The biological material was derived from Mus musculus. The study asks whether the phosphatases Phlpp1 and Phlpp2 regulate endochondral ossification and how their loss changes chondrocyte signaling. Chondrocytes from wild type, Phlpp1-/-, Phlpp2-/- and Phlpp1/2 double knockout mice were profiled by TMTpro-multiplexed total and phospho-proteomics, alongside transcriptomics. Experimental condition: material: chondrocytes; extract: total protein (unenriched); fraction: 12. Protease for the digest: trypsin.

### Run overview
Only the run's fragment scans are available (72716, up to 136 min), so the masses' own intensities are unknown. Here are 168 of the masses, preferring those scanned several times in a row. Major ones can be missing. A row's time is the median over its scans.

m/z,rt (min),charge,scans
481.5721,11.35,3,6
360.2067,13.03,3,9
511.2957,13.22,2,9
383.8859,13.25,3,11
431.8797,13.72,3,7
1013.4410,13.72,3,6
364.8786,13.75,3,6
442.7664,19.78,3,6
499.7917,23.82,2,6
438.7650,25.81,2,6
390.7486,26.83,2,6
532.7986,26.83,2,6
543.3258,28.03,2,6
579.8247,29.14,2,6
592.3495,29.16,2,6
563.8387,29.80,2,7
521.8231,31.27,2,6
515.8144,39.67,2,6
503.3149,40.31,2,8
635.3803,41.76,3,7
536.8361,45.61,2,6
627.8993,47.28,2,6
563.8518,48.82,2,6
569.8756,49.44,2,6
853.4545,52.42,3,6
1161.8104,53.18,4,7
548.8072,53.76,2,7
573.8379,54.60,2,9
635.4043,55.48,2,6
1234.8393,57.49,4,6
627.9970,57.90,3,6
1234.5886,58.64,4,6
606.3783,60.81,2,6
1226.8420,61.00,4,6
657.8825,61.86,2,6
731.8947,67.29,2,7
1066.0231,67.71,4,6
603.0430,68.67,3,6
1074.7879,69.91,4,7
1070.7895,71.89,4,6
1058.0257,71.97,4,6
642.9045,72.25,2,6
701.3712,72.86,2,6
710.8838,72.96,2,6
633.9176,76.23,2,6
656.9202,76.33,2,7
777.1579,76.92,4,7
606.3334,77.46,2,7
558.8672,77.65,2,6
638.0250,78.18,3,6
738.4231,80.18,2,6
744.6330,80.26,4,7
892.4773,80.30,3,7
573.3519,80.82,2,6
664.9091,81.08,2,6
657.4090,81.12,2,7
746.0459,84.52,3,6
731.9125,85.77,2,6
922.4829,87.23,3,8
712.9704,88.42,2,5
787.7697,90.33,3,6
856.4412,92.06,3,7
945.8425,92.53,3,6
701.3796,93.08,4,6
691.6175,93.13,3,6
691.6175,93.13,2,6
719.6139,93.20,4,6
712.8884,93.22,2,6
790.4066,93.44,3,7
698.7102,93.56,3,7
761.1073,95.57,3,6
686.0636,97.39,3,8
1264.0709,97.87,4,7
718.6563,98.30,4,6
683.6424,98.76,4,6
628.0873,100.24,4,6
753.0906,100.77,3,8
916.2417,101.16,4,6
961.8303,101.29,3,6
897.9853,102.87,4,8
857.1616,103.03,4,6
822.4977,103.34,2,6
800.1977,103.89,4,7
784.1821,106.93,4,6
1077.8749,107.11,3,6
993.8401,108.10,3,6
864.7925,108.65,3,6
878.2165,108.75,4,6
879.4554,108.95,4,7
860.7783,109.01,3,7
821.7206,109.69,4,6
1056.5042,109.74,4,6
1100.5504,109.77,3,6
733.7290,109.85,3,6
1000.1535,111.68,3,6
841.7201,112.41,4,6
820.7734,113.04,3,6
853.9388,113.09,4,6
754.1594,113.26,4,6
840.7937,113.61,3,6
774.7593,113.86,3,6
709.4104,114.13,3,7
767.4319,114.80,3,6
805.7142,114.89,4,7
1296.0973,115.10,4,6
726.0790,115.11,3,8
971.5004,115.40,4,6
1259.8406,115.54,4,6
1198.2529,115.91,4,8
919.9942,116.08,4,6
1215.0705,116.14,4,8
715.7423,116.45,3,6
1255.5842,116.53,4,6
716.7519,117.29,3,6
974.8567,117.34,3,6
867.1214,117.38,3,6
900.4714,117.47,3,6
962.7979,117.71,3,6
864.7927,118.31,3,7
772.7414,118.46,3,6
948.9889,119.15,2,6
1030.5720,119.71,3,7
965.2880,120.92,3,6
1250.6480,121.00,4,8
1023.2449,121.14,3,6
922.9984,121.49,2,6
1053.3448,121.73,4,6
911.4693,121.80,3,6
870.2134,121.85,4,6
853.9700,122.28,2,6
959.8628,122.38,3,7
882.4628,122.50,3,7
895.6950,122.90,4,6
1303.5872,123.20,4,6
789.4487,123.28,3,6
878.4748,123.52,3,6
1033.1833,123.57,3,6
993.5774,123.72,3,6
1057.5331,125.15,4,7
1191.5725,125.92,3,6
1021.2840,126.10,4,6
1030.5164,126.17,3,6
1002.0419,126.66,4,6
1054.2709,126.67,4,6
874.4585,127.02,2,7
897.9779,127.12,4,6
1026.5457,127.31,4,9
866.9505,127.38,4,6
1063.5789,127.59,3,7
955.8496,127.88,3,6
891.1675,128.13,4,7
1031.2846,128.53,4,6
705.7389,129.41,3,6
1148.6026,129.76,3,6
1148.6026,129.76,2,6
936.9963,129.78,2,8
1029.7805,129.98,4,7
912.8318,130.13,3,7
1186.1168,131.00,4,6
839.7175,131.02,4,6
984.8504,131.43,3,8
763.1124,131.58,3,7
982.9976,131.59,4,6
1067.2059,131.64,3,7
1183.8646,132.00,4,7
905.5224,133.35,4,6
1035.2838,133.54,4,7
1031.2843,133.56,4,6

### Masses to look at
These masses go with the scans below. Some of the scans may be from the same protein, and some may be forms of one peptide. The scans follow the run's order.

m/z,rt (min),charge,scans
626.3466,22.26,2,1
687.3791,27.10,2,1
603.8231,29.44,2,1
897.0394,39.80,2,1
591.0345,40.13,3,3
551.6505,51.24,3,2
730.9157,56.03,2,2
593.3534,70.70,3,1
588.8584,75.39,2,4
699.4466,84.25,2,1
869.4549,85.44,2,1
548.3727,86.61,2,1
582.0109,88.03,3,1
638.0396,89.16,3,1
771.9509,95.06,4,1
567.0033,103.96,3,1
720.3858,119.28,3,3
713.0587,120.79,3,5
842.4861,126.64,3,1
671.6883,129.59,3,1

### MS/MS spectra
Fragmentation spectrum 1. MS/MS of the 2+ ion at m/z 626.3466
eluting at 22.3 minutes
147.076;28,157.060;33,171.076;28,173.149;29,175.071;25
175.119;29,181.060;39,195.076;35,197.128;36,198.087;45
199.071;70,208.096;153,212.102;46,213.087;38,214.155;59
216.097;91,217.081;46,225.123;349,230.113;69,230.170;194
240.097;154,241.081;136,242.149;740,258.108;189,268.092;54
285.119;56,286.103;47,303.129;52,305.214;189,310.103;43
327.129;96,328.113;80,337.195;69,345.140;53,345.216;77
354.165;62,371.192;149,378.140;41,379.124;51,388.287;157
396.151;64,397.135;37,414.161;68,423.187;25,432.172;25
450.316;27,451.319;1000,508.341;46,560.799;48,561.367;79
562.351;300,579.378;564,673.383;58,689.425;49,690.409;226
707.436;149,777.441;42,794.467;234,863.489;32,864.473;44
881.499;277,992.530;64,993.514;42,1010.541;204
Peak labels: 451.319: y1 +K(tmtpro), 579.378: y2 +Q, 707.436: y3 +Q, 794.467: y4 +S, 881.499: y5 +S, 1010.541: y6 +E, 242.149: b2 +LQ, 371.192: b3 +E, 561.367: y2-H2O, 562.351: y2-NH3, 689.425: y3-H2O, 690.409: y3-NH3, 777.441: y4-NH3, 863.489: y5-H2O, 864.473: y5-NH3, 992.530: y6-H2O, 993.514: y6-NH3, 560.799: y7-H2O++, 225.123: b2-NH3, 354.165: b3-NH3, 214.155: a2, 147.076: int(SS-CO), 157.060: int(SS-H2O), 175.071: int(SS), 198.087: int(SQ-H2O), 199.071: int(ES-H2O), 216.097: int(SQ), 217.081: int(ES), 230.113: int(QE-CO), 240.097: int(QE-H2O), 258.108: int(QE), 285.119: int(SSQ-H2O), 303.129: int(SSQ), 327.129: int(QES-H2O), 345.140: int(QES), 432.172: int(QESS), 305.214: cleaved tag
Assignment: LQESSQQK(tmtpro)
How sure: confident
Source protein: Deoxynucleotidyltransferase terminal-interacting protein 2 (Dnttip2, Q8R2M2)

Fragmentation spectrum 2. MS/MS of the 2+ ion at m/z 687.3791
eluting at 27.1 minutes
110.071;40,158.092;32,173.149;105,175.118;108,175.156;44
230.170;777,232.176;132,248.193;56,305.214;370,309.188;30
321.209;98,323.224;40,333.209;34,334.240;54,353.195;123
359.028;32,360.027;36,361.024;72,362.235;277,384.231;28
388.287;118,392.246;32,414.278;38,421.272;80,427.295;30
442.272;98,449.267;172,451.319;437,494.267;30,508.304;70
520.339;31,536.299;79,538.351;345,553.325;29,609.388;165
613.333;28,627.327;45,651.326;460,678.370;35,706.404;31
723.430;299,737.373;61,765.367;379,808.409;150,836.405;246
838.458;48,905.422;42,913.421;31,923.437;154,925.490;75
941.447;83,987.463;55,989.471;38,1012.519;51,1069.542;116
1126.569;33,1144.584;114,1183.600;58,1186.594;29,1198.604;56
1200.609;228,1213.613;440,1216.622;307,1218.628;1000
Peak labels: 451.319: y1 +K(tmtpro), 538.351: y2 +S, 609.388: y3 +A, 723.430: y4 +N, 838.458: y5 +D, 925.490: y6 +S, 1012.519: y7 +S, 362.235: b1 +(tmtpro)-G, 449.267: b2 +S, 536.299: b3 +S, 651.326: b4 +D, 765.367: b5 +N, 836.405: b6 +A, 923.437: b7 +S, 520.339: y2-H2O, 706.404: y4-NH3, 905.422: b7-H2O, 334.240: a1, 421.272: a2, 508.304: a3, 737.373: a5, 808.409: a6, 678.370: parent-H2O++, 305.214: cleaved tag
Assignment: (tmtpro)-GSSDNASK(tmtpro)
How sure: confident
Source protein: Abscission/NoCut checkpoint regulator (Zfyve19, Q9DAZ9)

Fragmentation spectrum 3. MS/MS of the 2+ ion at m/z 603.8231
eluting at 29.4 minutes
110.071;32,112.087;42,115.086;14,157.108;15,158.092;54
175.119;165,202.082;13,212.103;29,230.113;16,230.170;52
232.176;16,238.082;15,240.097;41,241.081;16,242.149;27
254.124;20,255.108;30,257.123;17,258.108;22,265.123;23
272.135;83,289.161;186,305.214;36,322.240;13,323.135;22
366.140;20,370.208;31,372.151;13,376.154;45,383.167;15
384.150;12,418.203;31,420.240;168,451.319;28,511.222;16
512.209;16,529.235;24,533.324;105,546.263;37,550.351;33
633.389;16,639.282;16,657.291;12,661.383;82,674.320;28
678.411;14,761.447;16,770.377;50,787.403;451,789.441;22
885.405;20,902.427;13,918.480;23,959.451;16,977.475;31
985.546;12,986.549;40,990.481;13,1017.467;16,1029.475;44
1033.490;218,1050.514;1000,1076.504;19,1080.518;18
Peak labels: 175.119: y1 +R, 289.161: y2 +N, 418.203: y3 +E, 546.263: y4 +Q, 674.320: y5 +Q, 787.403: y6 +L, 420.240: b1 +(tmtpro)-D, 533.324: b2 +L, 661.383: b3 +Q, 789.441: b4 +Q, 918.480: b5 +E, 157.108: y1-H2O, 158.092: y1-NH3, 272.135: y2-NH3, 529.235: y4-NH3, 265.123: y4-NH3++, 657.291: y5-NH3, 770.377: y6-NH3, 633.389: a3, 761.447: a4, 230.113: int(QE-CO), 240.097: int(QE-H2O), 242.149: int(LQ), 257.123: int(QQ), 258.108: int(QE), 370.208: int(LQQ), 372.151: int(QEN), 112.087: Imm-R-NH3, 305.214: cleaved tag
Assignment: (tmtpro)-DLQQENR
How sure: confident
Source protein: Suppressor of IKBKE 1 (Sike1, Q9CPR7)

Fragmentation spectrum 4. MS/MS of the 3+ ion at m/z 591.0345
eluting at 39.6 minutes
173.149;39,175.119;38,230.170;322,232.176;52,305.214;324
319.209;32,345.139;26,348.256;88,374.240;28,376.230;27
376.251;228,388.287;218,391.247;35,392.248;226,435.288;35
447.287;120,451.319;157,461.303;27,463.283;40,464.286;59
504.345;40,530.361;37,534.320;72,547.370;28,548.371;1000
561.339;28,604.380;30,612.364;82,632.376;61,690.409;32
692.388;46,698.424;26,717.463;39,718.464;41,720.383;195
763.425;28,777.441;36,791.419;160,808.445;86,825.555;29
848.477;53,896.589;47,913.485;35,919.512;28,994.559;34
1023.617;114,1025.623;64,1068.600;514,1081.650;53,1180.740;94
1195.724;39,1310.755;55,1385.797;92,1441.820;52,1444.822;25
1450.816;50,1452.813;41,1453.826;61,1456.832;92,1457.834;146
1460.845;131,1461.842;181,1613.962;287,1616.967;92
Peak labels: 451.319: y1 +K(tmtpro), 548.371: y2 +P, 698.424: y8++, 376.251: b1 +(tmtpro)-A, 447.287: b2 +A, 534.320: b3 +S, 720.383: b5 +GE, 791.419: b6 +A, 612.364: b7++ +K(tmtpro), 530.361: y2-H2O, 348.256: a1, 692.388: a5, 763.425: a6, 345.139: int(ASGE), 690.409: int(GEAK(tmtpro)), 305.214: cleaved tag
Assignment: (tmtpro)-AASGEAK(tmtpro)PK(tmtpro)
How sure: confident
Source protein: Histone H1.4 (H1-4, P43274) (or a close relative)

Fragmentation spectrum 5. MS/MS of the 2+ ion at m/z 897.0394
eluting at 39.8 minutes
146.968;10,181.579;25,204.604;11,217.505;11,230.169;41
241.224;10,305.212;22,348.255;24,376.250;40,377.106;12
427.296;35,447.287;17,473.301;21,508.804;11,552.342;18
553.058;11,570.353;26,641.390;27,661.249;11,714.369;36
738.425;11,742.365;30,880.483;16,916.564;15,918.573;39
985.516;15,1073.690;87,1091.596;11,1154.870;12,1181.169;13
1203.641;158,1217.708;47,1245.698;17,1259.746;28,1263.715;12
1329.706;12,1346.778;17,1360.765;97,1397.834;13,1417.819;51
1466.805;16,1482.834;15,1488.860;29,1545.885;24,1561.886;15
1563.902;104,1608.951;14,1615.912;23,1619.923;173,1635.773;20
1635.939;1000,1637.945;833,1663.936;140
Peak labels: 1259.746: y6, 1346.778: y7 +S, 1417.819: y8 +A, 376.250: b1 +(tmtpro)-A, 447.287: b2 +A, 742.365: b5 +SGE(na), 1245.698: b7 +AK(tmtpro), 348.255: a1, 714.369: a5, 1217.708: a7, 305.212: cleaved tag
Assignment: (tmtpro)-AASGEAK(tmtpro)PK(tmtpro) with a sodium ion in place of a proton (+21.982 Da) (unlocalised)
How sure: tentative
Source protein: Histone H1.4 (H1-4, P43274) (or a close relative), if the peptide is right

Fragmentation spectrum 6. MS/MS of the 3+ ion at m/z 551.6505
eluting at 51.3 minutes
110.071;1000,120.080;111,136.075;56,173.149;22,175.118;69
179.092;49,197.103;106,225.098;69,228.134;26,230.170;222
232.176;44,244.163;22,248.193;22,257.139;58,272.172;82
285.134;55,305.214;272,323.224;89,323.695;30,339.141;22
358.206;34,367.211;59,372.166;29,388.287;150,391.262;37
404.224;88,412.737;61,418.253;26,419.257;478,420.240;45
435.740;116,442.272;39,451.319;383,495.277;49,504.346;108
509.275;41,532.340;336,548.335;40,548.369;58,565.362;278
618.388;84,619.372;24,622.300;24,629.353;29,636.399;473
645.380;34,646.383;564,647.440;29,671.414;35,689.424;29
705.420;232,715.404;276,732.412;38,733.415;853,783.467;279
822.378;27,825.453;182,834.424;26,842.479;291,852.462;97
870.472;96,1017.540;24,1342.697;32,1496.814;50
Peak labels: 451.319: y1 +K(tmtpro), 565.362: y2 +N, 636.399: y3 +A, 783.467: y4 +F, 419.257: b1 +(tmtpro)-N, 532.340: b2 +I, 646.383: b3 +N, 733.415: b4 +S, 870.472: b5 +H, 435.740: b5++, 1017.540: b6 +F, 509.275: b6++, 548.335: y2-NH3, 619.372: y3-NH3, 495.277: y6-H2O++, 629.353: b3-NH3, 715.404: b4-H2O, 852.462: b5-H2O, 391.262: a1, 504.346: a2, 618.388: a3, 705.420: a4, 842.479: a5, 197.103: int(SH-CO), 225.098: int(SH), 228.134: int(IN), 257.139: int(HF-CO), 285.134: int(HF), 339.141: int(NSH), 372.166: int(SHF), 110.071: Imm-H, 120.080: Imm-F, 305.214: cleaved tag
Assignment: (tmtpro)-NINSHFANK(tmtpro)
How sure: confident
Source protein: Centromere/kinetochore protein zw10 homolog (Zw10, O54692)

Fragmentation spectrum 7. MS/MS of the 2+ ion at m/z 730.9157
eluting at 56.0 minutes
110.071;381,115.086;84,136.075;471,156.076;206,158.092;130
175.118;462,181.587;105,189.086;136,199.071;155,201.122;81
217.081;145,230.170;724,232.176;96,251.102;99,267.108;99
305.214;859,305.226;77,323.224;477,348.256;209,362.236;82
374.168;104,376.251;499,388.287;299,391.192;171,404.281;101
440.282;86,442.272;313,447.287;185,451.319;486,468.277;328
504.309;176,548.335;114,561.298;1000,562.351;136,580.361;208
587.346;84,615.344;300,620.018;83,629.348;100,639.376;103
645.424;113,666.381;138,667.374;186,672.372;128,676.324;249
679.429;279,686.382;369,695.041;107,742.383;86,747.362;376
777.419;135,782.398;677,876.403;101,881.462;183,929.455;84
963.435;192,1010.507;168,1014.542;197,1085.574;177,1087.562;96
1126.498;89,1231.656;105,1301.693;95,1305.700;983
Peak labels: 451.319: y1 +K(tmtpro), 580.361: y2 +E, 679.429: y3 +V, 1014.542: y6 +GYD, 1085.574: y7 +A, 376.251: b1 +(tmtpro)-A, 447.287: b2 +A, 504.309: b3 +G, 667.374: b4 +Y, 782.398: b5 +D, 881.462: b6 +V, 1010.507: b7 +E, 562.351: y2-H2O, 348.256: a1, 639.376: a4, 136.075: Imm-Y, 305.214: cleaved tag
Assignment: (tmtpro)-AAGYDVEK(tmtpro)
How sure: confident
Source protein: Histone H1.4 (H1-4, P43274) (or a close relative)

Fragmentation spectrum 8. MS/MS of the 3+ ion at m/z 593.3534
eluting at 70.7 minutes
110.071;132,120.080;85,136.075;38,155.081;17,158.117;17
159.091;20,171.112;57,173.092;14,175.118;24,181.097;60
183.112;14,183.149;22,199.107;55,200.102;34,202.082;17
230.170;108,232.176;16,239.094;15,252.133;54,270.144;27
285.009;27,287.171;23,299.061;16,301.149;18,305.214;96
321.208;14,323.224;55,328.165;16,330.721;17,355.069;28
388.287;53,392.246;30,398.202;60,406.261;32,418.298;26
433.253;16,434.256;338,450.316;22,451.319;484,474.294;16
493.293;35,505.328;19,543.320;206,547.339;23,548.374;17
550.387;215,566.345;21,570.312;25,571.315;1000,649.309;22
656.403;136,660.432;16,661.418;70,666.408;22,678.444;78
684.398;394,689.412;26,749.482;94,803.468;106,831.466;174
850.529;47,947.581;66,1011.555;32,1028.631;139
Peak labels: 451.319: y1 +K(tmtpro), 550.387: y2 +V, 678.444: y3 +Q, 749.482: y4 +A, 850.529: y5 +T, 947.581: y6 +P, 474.294: y6++, 434.256: b1 +(tmtpro)-E, 571.315: b2 +H, 684.398: b3 +L, 831.466: b4 +F, 660.432: y3-H2O, 661.418: y3-NH3, 1011.555: b6-H2O, 406.261: a1, 543.320: a2, 656.403: a3, 803.468: a4, 155.081: int(TA-H2O), 171.112: int(PT-CO), 173.092: int(TA), 181.097: int(PT-H2O), 199.107: int(PT), 200.102: int(AQ), 252.133: int(PTA-H2O), 270.144: int(PTA), 301.149: int(TAQ), 398.202: int(PTAQ), 110.071: Imm-H, 120.080: Imm-F, 305.214: cleaved tag
Assignment: (tmtpro)-EHLFPTAQVK(tmtpro)
How sure: confident
Source protein: Short-chain specific acyl-CoA dehydrogenase, mitochondrial (Acads, Q07417)

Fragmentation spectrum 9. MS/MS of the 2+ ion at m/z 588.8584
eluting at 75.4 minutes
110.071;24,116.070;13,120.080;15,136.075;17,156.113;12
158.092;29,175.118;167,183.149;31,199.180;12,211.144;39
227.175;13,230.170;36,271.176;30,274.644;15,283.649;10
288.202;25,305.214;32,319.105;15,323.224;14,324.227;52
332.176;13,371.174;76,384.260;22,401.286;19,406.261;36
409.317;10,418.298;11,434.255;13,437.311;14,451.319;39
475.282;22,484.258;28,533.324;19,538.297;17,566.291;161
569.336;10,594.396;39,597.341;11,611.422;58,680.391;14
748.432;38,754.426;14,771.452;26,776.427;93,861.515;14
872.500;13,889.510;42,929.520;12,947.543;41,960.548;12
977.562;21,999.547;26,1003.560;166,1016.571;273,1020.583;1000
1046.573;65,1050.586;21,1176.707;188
Peak labels: 175.118: y1 +R, 288.202: y2 +L, 401.286: y3 +L, 611.422: y5 +PL, 771.452: y6 +C(cam), 406.261: b1 +(tmtpro)-T, 566.291: b2 +C(cam), 776.427: b4 +PL, 889.510: b5 +L, 158.092: y1-NH3, 271.176: y2-NH3, 384.260: y3-NH3, 594.396: y5-NH3, 754.426: y6-NH3, 538.297: a2, 748.432: a4, 861.515: a5, 1176.707: parent, 324.227: int(PLL), 371.174: int(C(cam)PL), 437.311: int(PLLL), 484.258: int(C(cam)PLL), 305.214: cleaved tag
Assignment: (tmtpro)-TC(cam)PLLLR
How sure: confident
Source protein: Histone deacetylase complex subunit SAP18 (Sap18, O55128)

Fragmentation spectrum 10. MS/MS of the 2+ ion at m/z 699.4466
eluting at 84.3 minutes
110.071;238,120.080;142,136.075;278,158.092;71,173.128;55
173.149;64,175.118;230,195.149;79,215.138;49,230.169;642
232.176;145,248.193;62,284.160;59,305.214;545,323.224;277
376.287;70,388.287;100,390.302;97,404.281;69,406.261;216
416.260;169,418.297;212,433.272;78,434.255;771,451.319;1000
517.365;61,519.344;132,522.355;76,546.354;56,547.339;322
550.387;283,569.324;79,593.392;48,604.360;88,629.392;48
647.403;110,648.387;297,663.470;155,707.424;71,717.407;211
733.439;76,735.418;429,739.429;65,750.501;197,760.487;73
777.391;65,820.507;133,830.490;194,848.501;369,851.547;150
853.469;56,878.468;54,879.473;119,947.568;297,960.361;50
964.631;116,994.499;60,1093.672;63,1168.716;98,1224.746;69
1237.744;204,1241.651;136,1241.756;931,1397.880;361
Peak labels: 451.319: y1 +K(tmtpro), 550.387: y2 +V, 663.470: y3 +L, 750.501: y4 +S, 851.547: y5 +T, 964.631: y6 +L, 434.255: b1 +(tmtpro)-E, 547.339: b2 +L, 648.387: b3 +T, 735.418: b4 +S, 848.501: b5 +L, 947.568: b6 +V, 717.407: b4-H2O, 830.490: b5-H2O, 406.261: a1, 519.344: a2, 707.424: a4, 820.507: a5, 1397.880: parent, 215.138: int(LT), 305.214: cleaved tag
Assignment: (tmtpro)-ELTSLVK(tmtpro)
How sure: confident
Source protein: Histone deacetylase complex subunit SAP18 (Sap18, O55128)

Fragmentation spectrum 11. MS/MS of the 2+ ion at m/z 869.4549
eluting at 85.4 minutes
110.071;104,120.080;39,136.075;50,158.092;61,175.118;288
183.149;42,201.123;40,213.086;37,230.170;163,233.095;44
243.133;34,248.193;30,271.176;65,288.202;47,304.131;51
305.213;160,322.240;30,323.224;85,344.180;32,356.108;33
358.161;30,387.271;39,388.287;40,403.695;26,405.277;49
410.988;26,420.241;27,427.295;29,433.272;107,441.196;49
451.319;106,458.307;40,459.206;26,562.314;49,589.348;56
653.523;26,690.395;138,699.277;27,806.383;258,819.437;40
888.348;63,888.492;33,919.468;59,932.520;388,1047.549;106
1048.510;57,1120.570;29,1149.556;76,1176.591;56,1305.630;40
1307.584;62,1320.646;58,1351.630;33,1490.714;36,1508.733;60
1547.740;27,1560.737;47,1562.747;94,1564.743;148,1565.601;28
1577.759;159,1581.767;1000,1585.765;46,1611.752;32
Peak labels: 175.118: y1 +R, 288.202: y2 +L, 387.271: y3 +V, 458.307: y4 +A, 589.348: y5 +M, 690.395: y6 +T, 819.437: y7 +E, 932.520: y8 +L, 1047.549: y9 +D, 1176.591: y10 +E, 1305.630: y11 +E, 433.272: b1 +(tmtpro)-Q, 562.314: b2 +E, 806.383: b4 +ED, 919.468: b5 +L, 1048.510: b6 +E, 1149.556: b7 +T, 1351.630: b9 +MA, 158.092: y1-NH3, 271.176: y2-NH3, 405.277: a1, 304.131: int(TMA), 344.180: int(LET), 358.161: int(EDL), 459.206: int(DLET), 305.213: cleaved tag
Assignment: (tmtpro)-QEEDLETMAVLR
How sure: confident
Source protein: Optineurin (Optn, Q8K3K8)

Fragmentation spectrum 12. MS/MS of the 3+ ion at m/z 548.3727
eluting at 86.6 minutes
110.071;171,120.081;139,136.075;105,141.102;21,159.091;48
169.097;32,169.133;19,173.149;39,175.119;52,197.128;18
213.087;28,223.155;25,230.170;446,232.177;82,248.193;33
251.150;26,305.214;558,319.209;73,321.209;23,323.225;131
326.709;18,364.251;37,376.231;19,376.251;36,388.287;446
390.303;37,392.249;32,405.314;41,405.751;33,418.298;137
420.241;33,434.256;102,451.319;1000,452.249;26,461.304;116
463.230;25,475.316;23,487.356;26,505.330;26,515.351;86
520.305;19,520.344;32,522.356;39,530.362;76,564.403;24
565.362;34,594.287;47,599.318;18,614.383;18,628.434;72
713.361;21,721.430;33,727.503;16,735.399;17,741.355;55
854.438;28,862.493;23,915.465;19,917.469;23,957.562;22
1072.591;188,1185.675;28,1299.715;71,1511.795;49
Peak labels: no ion series assigned
Assignment: unknown

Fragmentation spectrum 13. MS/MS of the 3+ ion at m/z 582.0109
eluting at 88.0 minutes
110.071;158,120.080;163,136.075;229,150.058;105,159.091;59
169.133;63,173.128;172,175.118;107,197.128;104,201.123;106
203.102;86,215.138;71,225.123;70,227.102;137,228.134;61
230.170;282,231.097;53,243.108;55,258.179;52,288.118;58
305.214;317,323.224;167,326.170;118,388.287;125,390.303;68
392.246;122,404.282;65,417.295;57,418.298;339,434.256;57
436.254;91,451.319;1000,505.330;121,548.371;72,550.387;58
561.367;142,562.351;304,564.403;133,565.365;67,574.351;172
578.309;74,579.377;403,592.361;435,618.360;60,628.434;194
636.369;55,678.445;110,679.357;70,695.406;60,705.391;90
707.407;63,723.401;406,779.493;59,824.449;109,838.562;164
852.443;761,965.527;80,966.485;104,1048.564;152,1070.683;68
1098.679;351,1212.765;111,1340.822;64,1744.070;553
Peak labels: 451.319: y1 +K(tmtpro), 579.377: y2 +Q, 678.445: y3 +V, 779.493: y4 +T, 392.246: b1 +(tmtpro)-S, 505.330: b2 +L, 592.361: b3 +S, 723.401: b4 +M, 852.443: b5 +E, 965.527: b6 +L, 561.367: y2-H2O, 562.351: y2-NH3, 574.351: b3-H2O, 705.391: b4-H2O, 1048.564: b7-H2O, 695.406: a4, 824.449: a5, 173.128: int(LS-CO), 197.128: int(LT-H2O), 201.123: int(LS), 215.138: int(LT), 228.134: int(VQ), 305.214: cleaved tag
Assignment: (tmtpro)-SLSMELTVQK(tmtpro)
How sure: confident
Source protein: Centromere/kinetochore protein zw10 homolog (Zw10, O54692)

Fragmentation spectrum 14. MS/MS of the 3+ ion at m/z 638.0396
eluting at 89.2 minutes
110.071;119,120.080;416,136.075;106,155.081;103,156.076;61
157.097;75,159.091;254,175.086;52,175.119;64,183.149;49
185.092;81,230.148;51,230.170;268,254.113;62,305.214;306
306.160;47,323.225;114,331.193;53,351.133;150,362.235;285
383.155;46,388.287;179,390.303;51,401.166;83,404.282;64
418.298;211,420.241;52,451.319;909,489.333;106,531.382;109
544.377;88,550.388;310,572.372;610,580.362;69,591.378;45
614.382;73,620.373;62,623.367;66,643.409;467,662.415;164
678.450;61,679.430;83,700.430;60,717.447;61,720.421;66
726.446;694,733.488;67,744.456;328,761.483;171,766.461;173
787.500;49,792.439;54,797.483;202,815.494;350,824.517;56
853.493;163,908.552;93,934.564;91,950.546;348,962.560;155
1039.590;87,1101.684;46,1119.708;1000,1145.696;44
Peak labels: 451.319: y1 +K(tmtpro), 550.388: y2 +V, 679.430: y3 +E, 766.461: y4 +S, 853.493: y5 +S, 950.546: y6 +P, 362.235: b1 +(tmtpro)-G, 572.372: b3 +PL, 643.409: b4 +A, 744.456: b5 +T, 815.494: b6 +A, 962.560: b7 +F, 726.446: b5-H2O, 797.483: b6-H2O, 544.377: a3, 787.500: a6, 934.564: a7, 157.097: int(PS-CO), 185.092: int(PS), 401.166: int(PSSE), 120.080: Imm-F, 305.214: cleaved tag
Assignment: (tmtpro)-GPLATAFPSSEVK(tmtpro)
How sure: confident
Source protein: Centromere/kinetochore protein zw10 homolog (Zw10, O54692)

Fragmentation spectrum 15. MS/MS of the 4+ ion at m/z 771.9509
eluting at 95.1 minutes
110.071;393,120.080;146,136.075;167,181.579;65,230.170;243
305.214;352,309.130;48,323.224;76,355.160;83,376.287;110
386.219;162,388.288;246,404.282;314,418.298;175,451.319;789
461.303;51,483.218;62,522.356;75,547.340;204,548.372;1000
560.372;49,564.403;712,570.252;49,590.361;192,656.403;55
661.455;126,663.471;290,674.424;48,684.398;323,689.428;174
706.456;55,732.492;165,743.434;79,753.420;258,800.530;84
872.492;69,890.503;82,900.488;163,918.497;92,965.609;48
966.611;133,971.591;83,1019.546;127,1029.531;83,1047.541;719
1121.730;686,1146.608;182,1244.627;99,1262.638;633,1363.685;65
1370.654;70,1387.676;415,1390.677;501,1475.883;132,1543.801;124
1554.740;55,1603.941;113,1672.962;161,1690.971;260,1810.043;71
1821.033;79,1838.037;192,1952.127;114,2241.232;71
Peak labels: 451.319: y1 +K(tmtpro), 564.403: y2 +L, 663.471: y3 +V, 800.530: y4 +H, 971.591: y6 +GN, 404.282: b1 +(tmtpro)-V, 590.361: b2 +W, 689.428: b3 +V, 1121.730: b4 +K(tmtpro), 1475.883: b8, 1603.941: b9 +Q, 1690.971: b10 +S, 1838.037: b11 +F, 1672.962: b10-H2O, 376.287: a1, 1810.043: a11, 309.130: int(GNH), 355.160: int(PGAE), 483.218: int(PGAEQ), 570.252: int(PGAEQS), 110.071: Imm-H, 120.080: Imm-F, 136.075: Imm-Y, 305.214: cleaved tag
Assignment: (tmtpro)-VWVK(tmtpro)PGAEQSFLYGNHVLK(tmtpro)
How sure: confident
Source protein: 60S ribosome subunit biogenesis protein NIP7 homolog (Nip7, Q9CXK8)

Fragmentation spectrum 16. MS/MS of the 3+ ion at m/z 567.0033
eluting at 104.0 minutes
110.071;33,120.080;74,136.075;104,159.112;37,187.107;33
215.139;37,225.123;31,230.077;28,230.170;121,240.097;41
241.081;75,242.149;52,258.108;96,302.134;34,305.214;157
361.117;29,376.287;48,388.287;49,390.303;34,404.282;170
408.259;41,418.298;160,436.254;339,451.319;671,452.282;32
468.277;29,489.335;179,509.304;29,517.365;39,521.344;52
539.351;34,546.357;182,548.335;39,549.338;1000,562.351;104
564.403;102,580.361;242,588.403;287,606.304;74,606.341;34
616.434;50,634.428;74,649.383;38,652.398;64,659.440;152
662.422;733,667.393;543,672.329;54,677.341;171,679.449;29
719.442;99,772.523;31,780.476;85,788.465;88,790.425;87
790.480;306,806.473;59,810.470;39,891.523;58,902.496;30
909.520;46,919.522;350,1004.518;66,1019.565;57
Peak labels: 451.319: y1 +K(tmtpro), 580.361: y2 +E, 667.393: y3 +S, 780.476: y4 +L, 909.520: y5 +E, 436.254: b1 +(tmtpro)-M, 549.338: b2 +L, 662.422: b3 +L, 790.480: b4 +Q, 919.522: b5 +E, 562.351: y2-H2O, 649.383: y3-H2O, 1019.565: y6-H2O, 902.496: b5-NH3, 408.259: a1, 521.344: a2, 634.428: a3, 891.523: a5, 240.097: int(QE-H2O), 242.149: int(LQ), 258.108: int(QE), 305.214: cleaved tag
Assignment: (tmtpro)-MLLQELSEK(tmtpro)
How sure: confident
Source protein: Optineurin (Optn, Q8K3K8)

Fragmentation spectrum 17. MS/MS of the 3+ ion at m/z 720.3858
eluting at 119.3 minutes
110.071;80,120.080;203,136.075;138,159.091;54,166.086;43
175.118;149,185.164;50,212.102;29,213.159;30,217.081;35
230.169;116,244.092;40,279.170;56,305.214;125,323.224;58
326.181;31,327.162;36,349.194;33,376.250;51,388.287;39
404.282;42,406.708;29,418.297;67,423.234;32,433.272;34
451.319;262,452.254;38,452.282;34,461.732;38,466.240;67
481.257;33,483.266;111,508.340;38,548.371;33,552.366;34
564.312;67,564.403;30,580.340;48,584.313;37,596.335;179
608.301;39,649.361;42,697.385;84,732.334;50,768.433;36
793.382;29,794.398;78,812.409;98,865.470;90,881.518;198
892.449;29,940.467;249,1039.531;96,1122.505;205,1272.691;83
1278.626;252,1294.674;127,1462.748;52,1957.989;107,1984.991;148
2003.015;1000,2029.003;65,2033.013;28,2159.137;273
Peak labels: 175.118: y1 +R, 483.266: y4 +PPN, 584.313: y5 +T, 768.433: y7 +AI, 881.518: y8 +I, 1294.674: y11 +YLD(na), 452.282: b1 +(tmtpro)-F, 580.340: b2 +Q, 865.470: b5 +IGD, 1278.626: b8 +YLD(na), 1462.748: b10 +IA, 466.240: y4-NH3, 2159.137: parent, 120.080: Imm-F, 136.075: Imm-Y, 305.214: cleaved tag
Assignment: (tmtpro)-FQIGDYLDIAITPPNR with a sodium ion in place of a proton (+21.982 Da) (unlocalised)
How sure: fairly confident
Source protein: Histone deacetylase complex subunit SAP18 (Sap18, O55128)

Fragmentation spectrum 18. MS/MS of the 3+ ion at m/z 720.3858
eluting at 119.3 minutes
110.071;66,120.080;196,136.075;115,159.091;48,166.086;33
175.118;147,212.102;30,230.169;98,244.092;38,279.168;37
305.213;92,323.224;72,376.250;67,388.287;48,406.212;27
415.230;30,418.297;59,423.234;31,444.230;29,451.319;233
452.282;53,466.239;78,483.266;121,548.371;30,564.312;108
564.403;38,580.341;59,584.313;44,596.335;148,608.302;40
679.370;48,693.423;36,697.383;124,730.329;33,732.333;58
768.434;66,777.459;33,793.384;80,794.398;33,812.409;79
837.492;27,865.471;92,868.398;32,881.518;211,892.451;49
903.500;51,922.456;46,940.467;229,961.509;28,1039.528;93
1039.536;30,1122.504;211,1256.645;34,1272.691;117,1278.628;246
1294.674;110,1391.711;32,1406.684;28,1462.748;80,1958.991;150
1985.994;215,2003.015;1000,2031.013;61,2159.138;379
The same precursor as scan 17 and at about the same time. The peaks in common include scan 17's b8, b10, y1, y4, y5, y7, y8 and y11.
Peak labels: 175.118: y1 +R, 483.266: y4 +PPN, 584.313: y5 +T, 768.434: y7 +AI, 881.518: y8 +I, 1294.674: y11 +YLD(na), 452.282: b1 +(tmtpro)-F, 580.341: b2 +Q, 693.423: b3 +I, 865.471: b5 +GD, 1278.628: b8 +YLD(na), 1391.711: b9 +I, 1462.748: b10 +A, 466.239: y4-NH3, 2159.138: parent, 120.080: Imm-F, 136.075: Imm-Y, 305.213: cleaved tag
Assignment: (tmtpro)-FQIGDYLDIAITPPNR + a sodium ion in place of a proton (+21.982 Da) (site open)
How sure: fairly confident
Source protein: Histone deacetylase complex subunit SAP18 (Sap18, O55128)

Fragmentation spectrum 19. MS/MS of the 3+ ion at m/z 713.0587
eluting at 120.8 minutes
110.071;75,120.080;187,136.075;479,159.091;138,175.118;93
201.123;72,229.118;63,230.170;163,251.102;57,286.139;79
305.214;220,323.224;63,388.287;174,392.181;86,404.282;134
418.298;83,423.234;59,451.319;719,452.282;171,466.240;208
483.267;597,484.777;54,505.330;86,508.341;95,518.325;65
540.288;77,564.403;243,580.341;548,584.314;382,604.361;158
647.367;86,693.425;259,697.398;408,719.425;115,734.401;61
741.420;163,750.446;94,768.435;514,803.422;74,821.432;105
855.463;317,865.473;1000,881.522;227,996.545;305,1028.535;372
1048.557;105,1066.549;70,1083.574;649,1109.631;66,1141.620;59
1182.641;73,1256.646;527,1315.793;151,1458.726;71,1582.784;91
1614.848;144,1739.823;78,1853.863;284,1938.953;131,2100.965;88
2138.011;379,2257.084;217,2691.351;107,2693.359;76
Against scan 17, this peptide measures about 21.98 Da lighter. The peaks in common include that scan's b1, b2, b5, y1, y4, y5, y7 and y8. Shifted by that mass: scan 17's b8 to 1256.646.
Peak labels: 175.118: y1 +R, 483.267: y4 +PPN, 584.314: y5 +T, 697.398: y6 +I, 768.435: y7 +A, 881.522: y8 +I, 996.545: y9 +D, 1109.631: y10 +L, 452.282: b1 +(tmtpro)-F, 580.341: b2 +Q, 693.425: b3 +I, 750.446: b4 +G, 865.473: b5 +D, 1028.535: b6 +Y, 1141.620: b7 +L, 1256.646: b8 +D, 466.240: y4-NH3, 201.123: int(LD-CO), 229.118: int(LD), 286.139: int(IGD), 392.181: int(DYL), 120.080: Imm-F, 136.075: Imm-Y, 305.214: cleaved tag
Assignment: (tmtpro)-FQIGDYLDIAITPPNR
How sure: confident
Source protein: Histone deacetylase complex subunit SAP18 (Sap18, O55128)

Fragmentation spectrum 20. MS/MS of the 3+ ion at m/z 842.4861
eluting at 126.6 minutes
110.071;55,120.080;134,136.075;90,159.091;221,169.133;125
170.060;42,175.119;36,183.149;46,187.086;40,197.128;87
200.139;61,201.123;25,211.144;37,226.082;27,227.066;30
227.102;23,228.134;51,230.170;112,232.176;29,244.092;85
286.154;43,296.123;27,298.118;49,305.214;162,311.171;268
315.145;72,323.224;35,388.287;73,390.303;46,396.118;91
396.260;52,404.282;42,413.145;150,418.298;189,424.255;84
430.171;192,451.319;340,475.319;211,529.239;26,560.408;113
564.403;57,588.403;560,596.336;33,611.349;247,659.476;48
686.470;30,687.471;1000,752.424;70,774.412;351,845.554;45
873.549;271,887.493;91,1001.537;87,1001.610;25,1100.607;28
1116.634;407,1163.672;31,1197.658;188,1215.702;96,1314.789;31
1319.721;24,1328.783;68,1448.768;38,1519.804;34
Peak labels: 451.319: y1 +K(tmtpro), 611.349: y2 +C(cam), 774.412: y3 +Y, 887.493: y4 +I, 1001.537: y5 +N, 1100.607: y6 +V, 1197.658: y7 +P, 418.298: b1 +(tmtpro)-L, 475.319: b2 +G, 588.403: b3 +I, 687.471: b4 +V, 873.549: b5 +W, 1001.610: b6 +Q, 1116.634: b7 +D, 1215.702: b8 +V, 1328.783: b9 +L, 390.303: a1, 560.408: a3, 659.476: a4, 845.554: a5, 169.133: int(PV-CO), 183.149: int(LP-CO), 197.128: int(PV), 200.139: int(NI-CO), 211.144: int(LP), 228.134: int(NI), 244.092: int(QD), 286.154: int(VW), 311.171: int(PVN), 315.145: int(WQ), 424.255: int(LPVN), 430.171: int(WQD), 529.239: int(VWQD), 136.075: Imm-Y, 159.091: Imm-W, 305.214: cleaved tag
Assignment: (tmtpro)-LGIVWQDVLPVNIYC(cam)K(tmtpro)
How sure: confident
Source protein: Centromere/kinetochore protein zw10 homolog (Zw10, O54692)

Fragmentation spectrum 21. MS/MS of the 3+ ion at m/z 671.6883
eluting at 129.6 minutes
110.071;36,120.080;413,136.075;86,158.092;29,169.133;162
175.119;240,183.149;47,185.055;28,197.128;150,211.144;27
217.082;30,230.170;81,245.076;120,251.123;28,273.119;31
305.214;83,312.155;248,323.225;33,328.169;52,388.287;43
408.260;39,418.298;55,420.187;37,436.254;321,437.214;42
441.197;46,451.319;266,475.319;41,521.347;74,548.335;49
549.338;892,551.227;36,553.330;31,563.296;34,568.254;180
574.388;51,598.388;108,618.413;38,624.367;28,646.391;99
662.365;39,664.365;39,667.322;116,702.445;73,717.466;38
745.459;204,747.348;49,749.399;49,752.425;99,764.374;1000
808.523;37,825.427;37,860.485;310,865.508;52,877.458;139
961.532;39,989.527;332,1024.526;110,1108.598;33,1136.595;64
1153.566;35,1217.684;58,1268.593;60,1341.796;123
Peak labels: 175.119: y1 +R, 437.214: y3 +FD, 568.254: y4 +M, 667.322: y5 +V, 764.374: y6 +P, 877.458: y7 +L, 1024.526: y8 +F, 1153.566: y9 +E, 1268.593: y10 +D, 436.254: b1 +(tmtpro)-M, 549.338: b2 +L, 646.391: b3 +P, 745.459: b4 +V, 860.485: b5 +D, 989.527: b6 +E, 1136.595: b7 +F, 158.092: y1-NH3, 273.119: y2-NH3, 420.187: y3-NH3, 551.227: y4-NH3, 747.348: y6-NH3, 408.260: a1, 521.347: a2, 717.466: a4, 961.532: a6, 1108.598: a7, 169.133: int(PV-CO), 183.149: int(LP-CO), 197.128: int(PV), 211.144: int(LP), 217.082: int(DE-CO), 245.076: int(DE), 312.155: int(PVD), 328.169: int(PVM), 441.197: int(PVDE), 120.080: Imm-F, 305.214: cleaved tag
Assignment: (tmtpro)-MLPVDEFLPVMFDR
How sure: confident
Source protein: Inactive glycosyltransferase 25 family member 3 (Cercam, A3KGW5)

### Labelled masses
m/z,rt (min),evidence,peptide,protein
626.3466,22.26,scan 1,LQESSQQK(tmtpro),Dnttip2
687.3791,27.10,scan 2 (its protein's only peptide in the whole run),(tmtpro)-GSSDNASK(tmtpro),Zfyve19 (rests on one peptide)
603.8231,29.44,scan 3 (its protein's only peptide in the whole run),(tmtpro)-DLQQENR,Sike1 (rests on one peptide)
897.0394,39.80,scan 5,"(tmtpro)-AASGEAK(tmtpro)PK(tmtpro) and a sodium ion in place of a proton (+21.982 Da), position not fixed by the fragments (only a guess)","H1-4 (or a close relative), if the peptide is right"
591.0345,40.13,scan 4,(tmtpro)-AASGEAK(tmtpro)PK(tmtpro),H1-4 (or a close relative)
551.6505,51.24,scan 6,(tmtpro)-NINSHFANK(tmtpro),Zw10
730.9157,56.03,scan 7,(tmtpro)-AAGYDVEK(tmtpro),H1-4 (or a close relative)
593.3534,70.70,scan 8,(tmtpro)-EHLFPTAQVK(tmtpro),Acads
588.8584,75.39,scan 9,(tmtpro)-TC(cam)PLLLR,Sap18
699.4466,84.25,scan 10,(tmtpro)-ELTSLVK(tmtpro),Sap18
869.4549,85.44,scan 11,(tmtpro)-QEEDLETMAVLR,Optn
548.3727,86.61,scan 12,unknown,-
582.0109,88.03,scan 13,(tmtpro)-SLSMELTVQK(tmtpro),Zw10
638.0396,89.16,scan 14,(tmtpro)-GPLATAFPSSEVK(tmtpro),Zw10
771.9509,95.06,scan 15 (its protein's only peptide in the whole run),(tmtpro)-VWVK(tmtpro)PGAEQSFLYGNHVLK(tmtpro),Nip7 (rests on one peptide)
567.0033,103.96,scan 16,(tmtpro)-MLLQELSEK(tmtpro),Optn
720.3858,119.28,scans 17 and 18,"(tmtpro)-FQIGDYLDIAITPPNR, carrying a sodium ion in place of a proton (+21.982 Da) at an undetermined site",Sap18
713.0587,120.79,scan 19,(tmtpro)-FQIGDYLDIAITPPNR,Sap18
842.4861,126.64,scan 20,(tmtpro)-LGIVWQDVLPVNIYC(cam)K(tmtpro),Zw10
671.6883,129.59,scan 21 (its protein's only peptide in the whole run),(tmtpro)-MLPVDEFLPVMFDR,Cercam (rests on one peptide)

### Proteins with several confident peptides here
- Scans 4 and 7: 2 peptides of Histone H1.4 (H1-4, P43274). These scans cover residues 68-75 and 111-119 of its 219 residues. Each could also come from a close relative. Scan 5 may belong here too.
- Scans 6, 13, 14 and 20: 4 peptides of Centromere/kinetochore protein zw10 homolog (Zw10, O54692). These scans cover residues 161-170, 394-402, 636-651 and 746-758 of its 779 residues.
- Scans 9, 10, 17, 18 and 19: 3 peptides of Histone deacetylase complex subunit SAP18 (Sap18, O55128). These scans cover residues 25-31, 68-74 and 127-142 of its 153 residues.
- Scans 11 and 16: 2 peptides of Optineurin (Optn, Q8K3K8). These scans cover residues 424-432 and 457-468 of its 584 residues.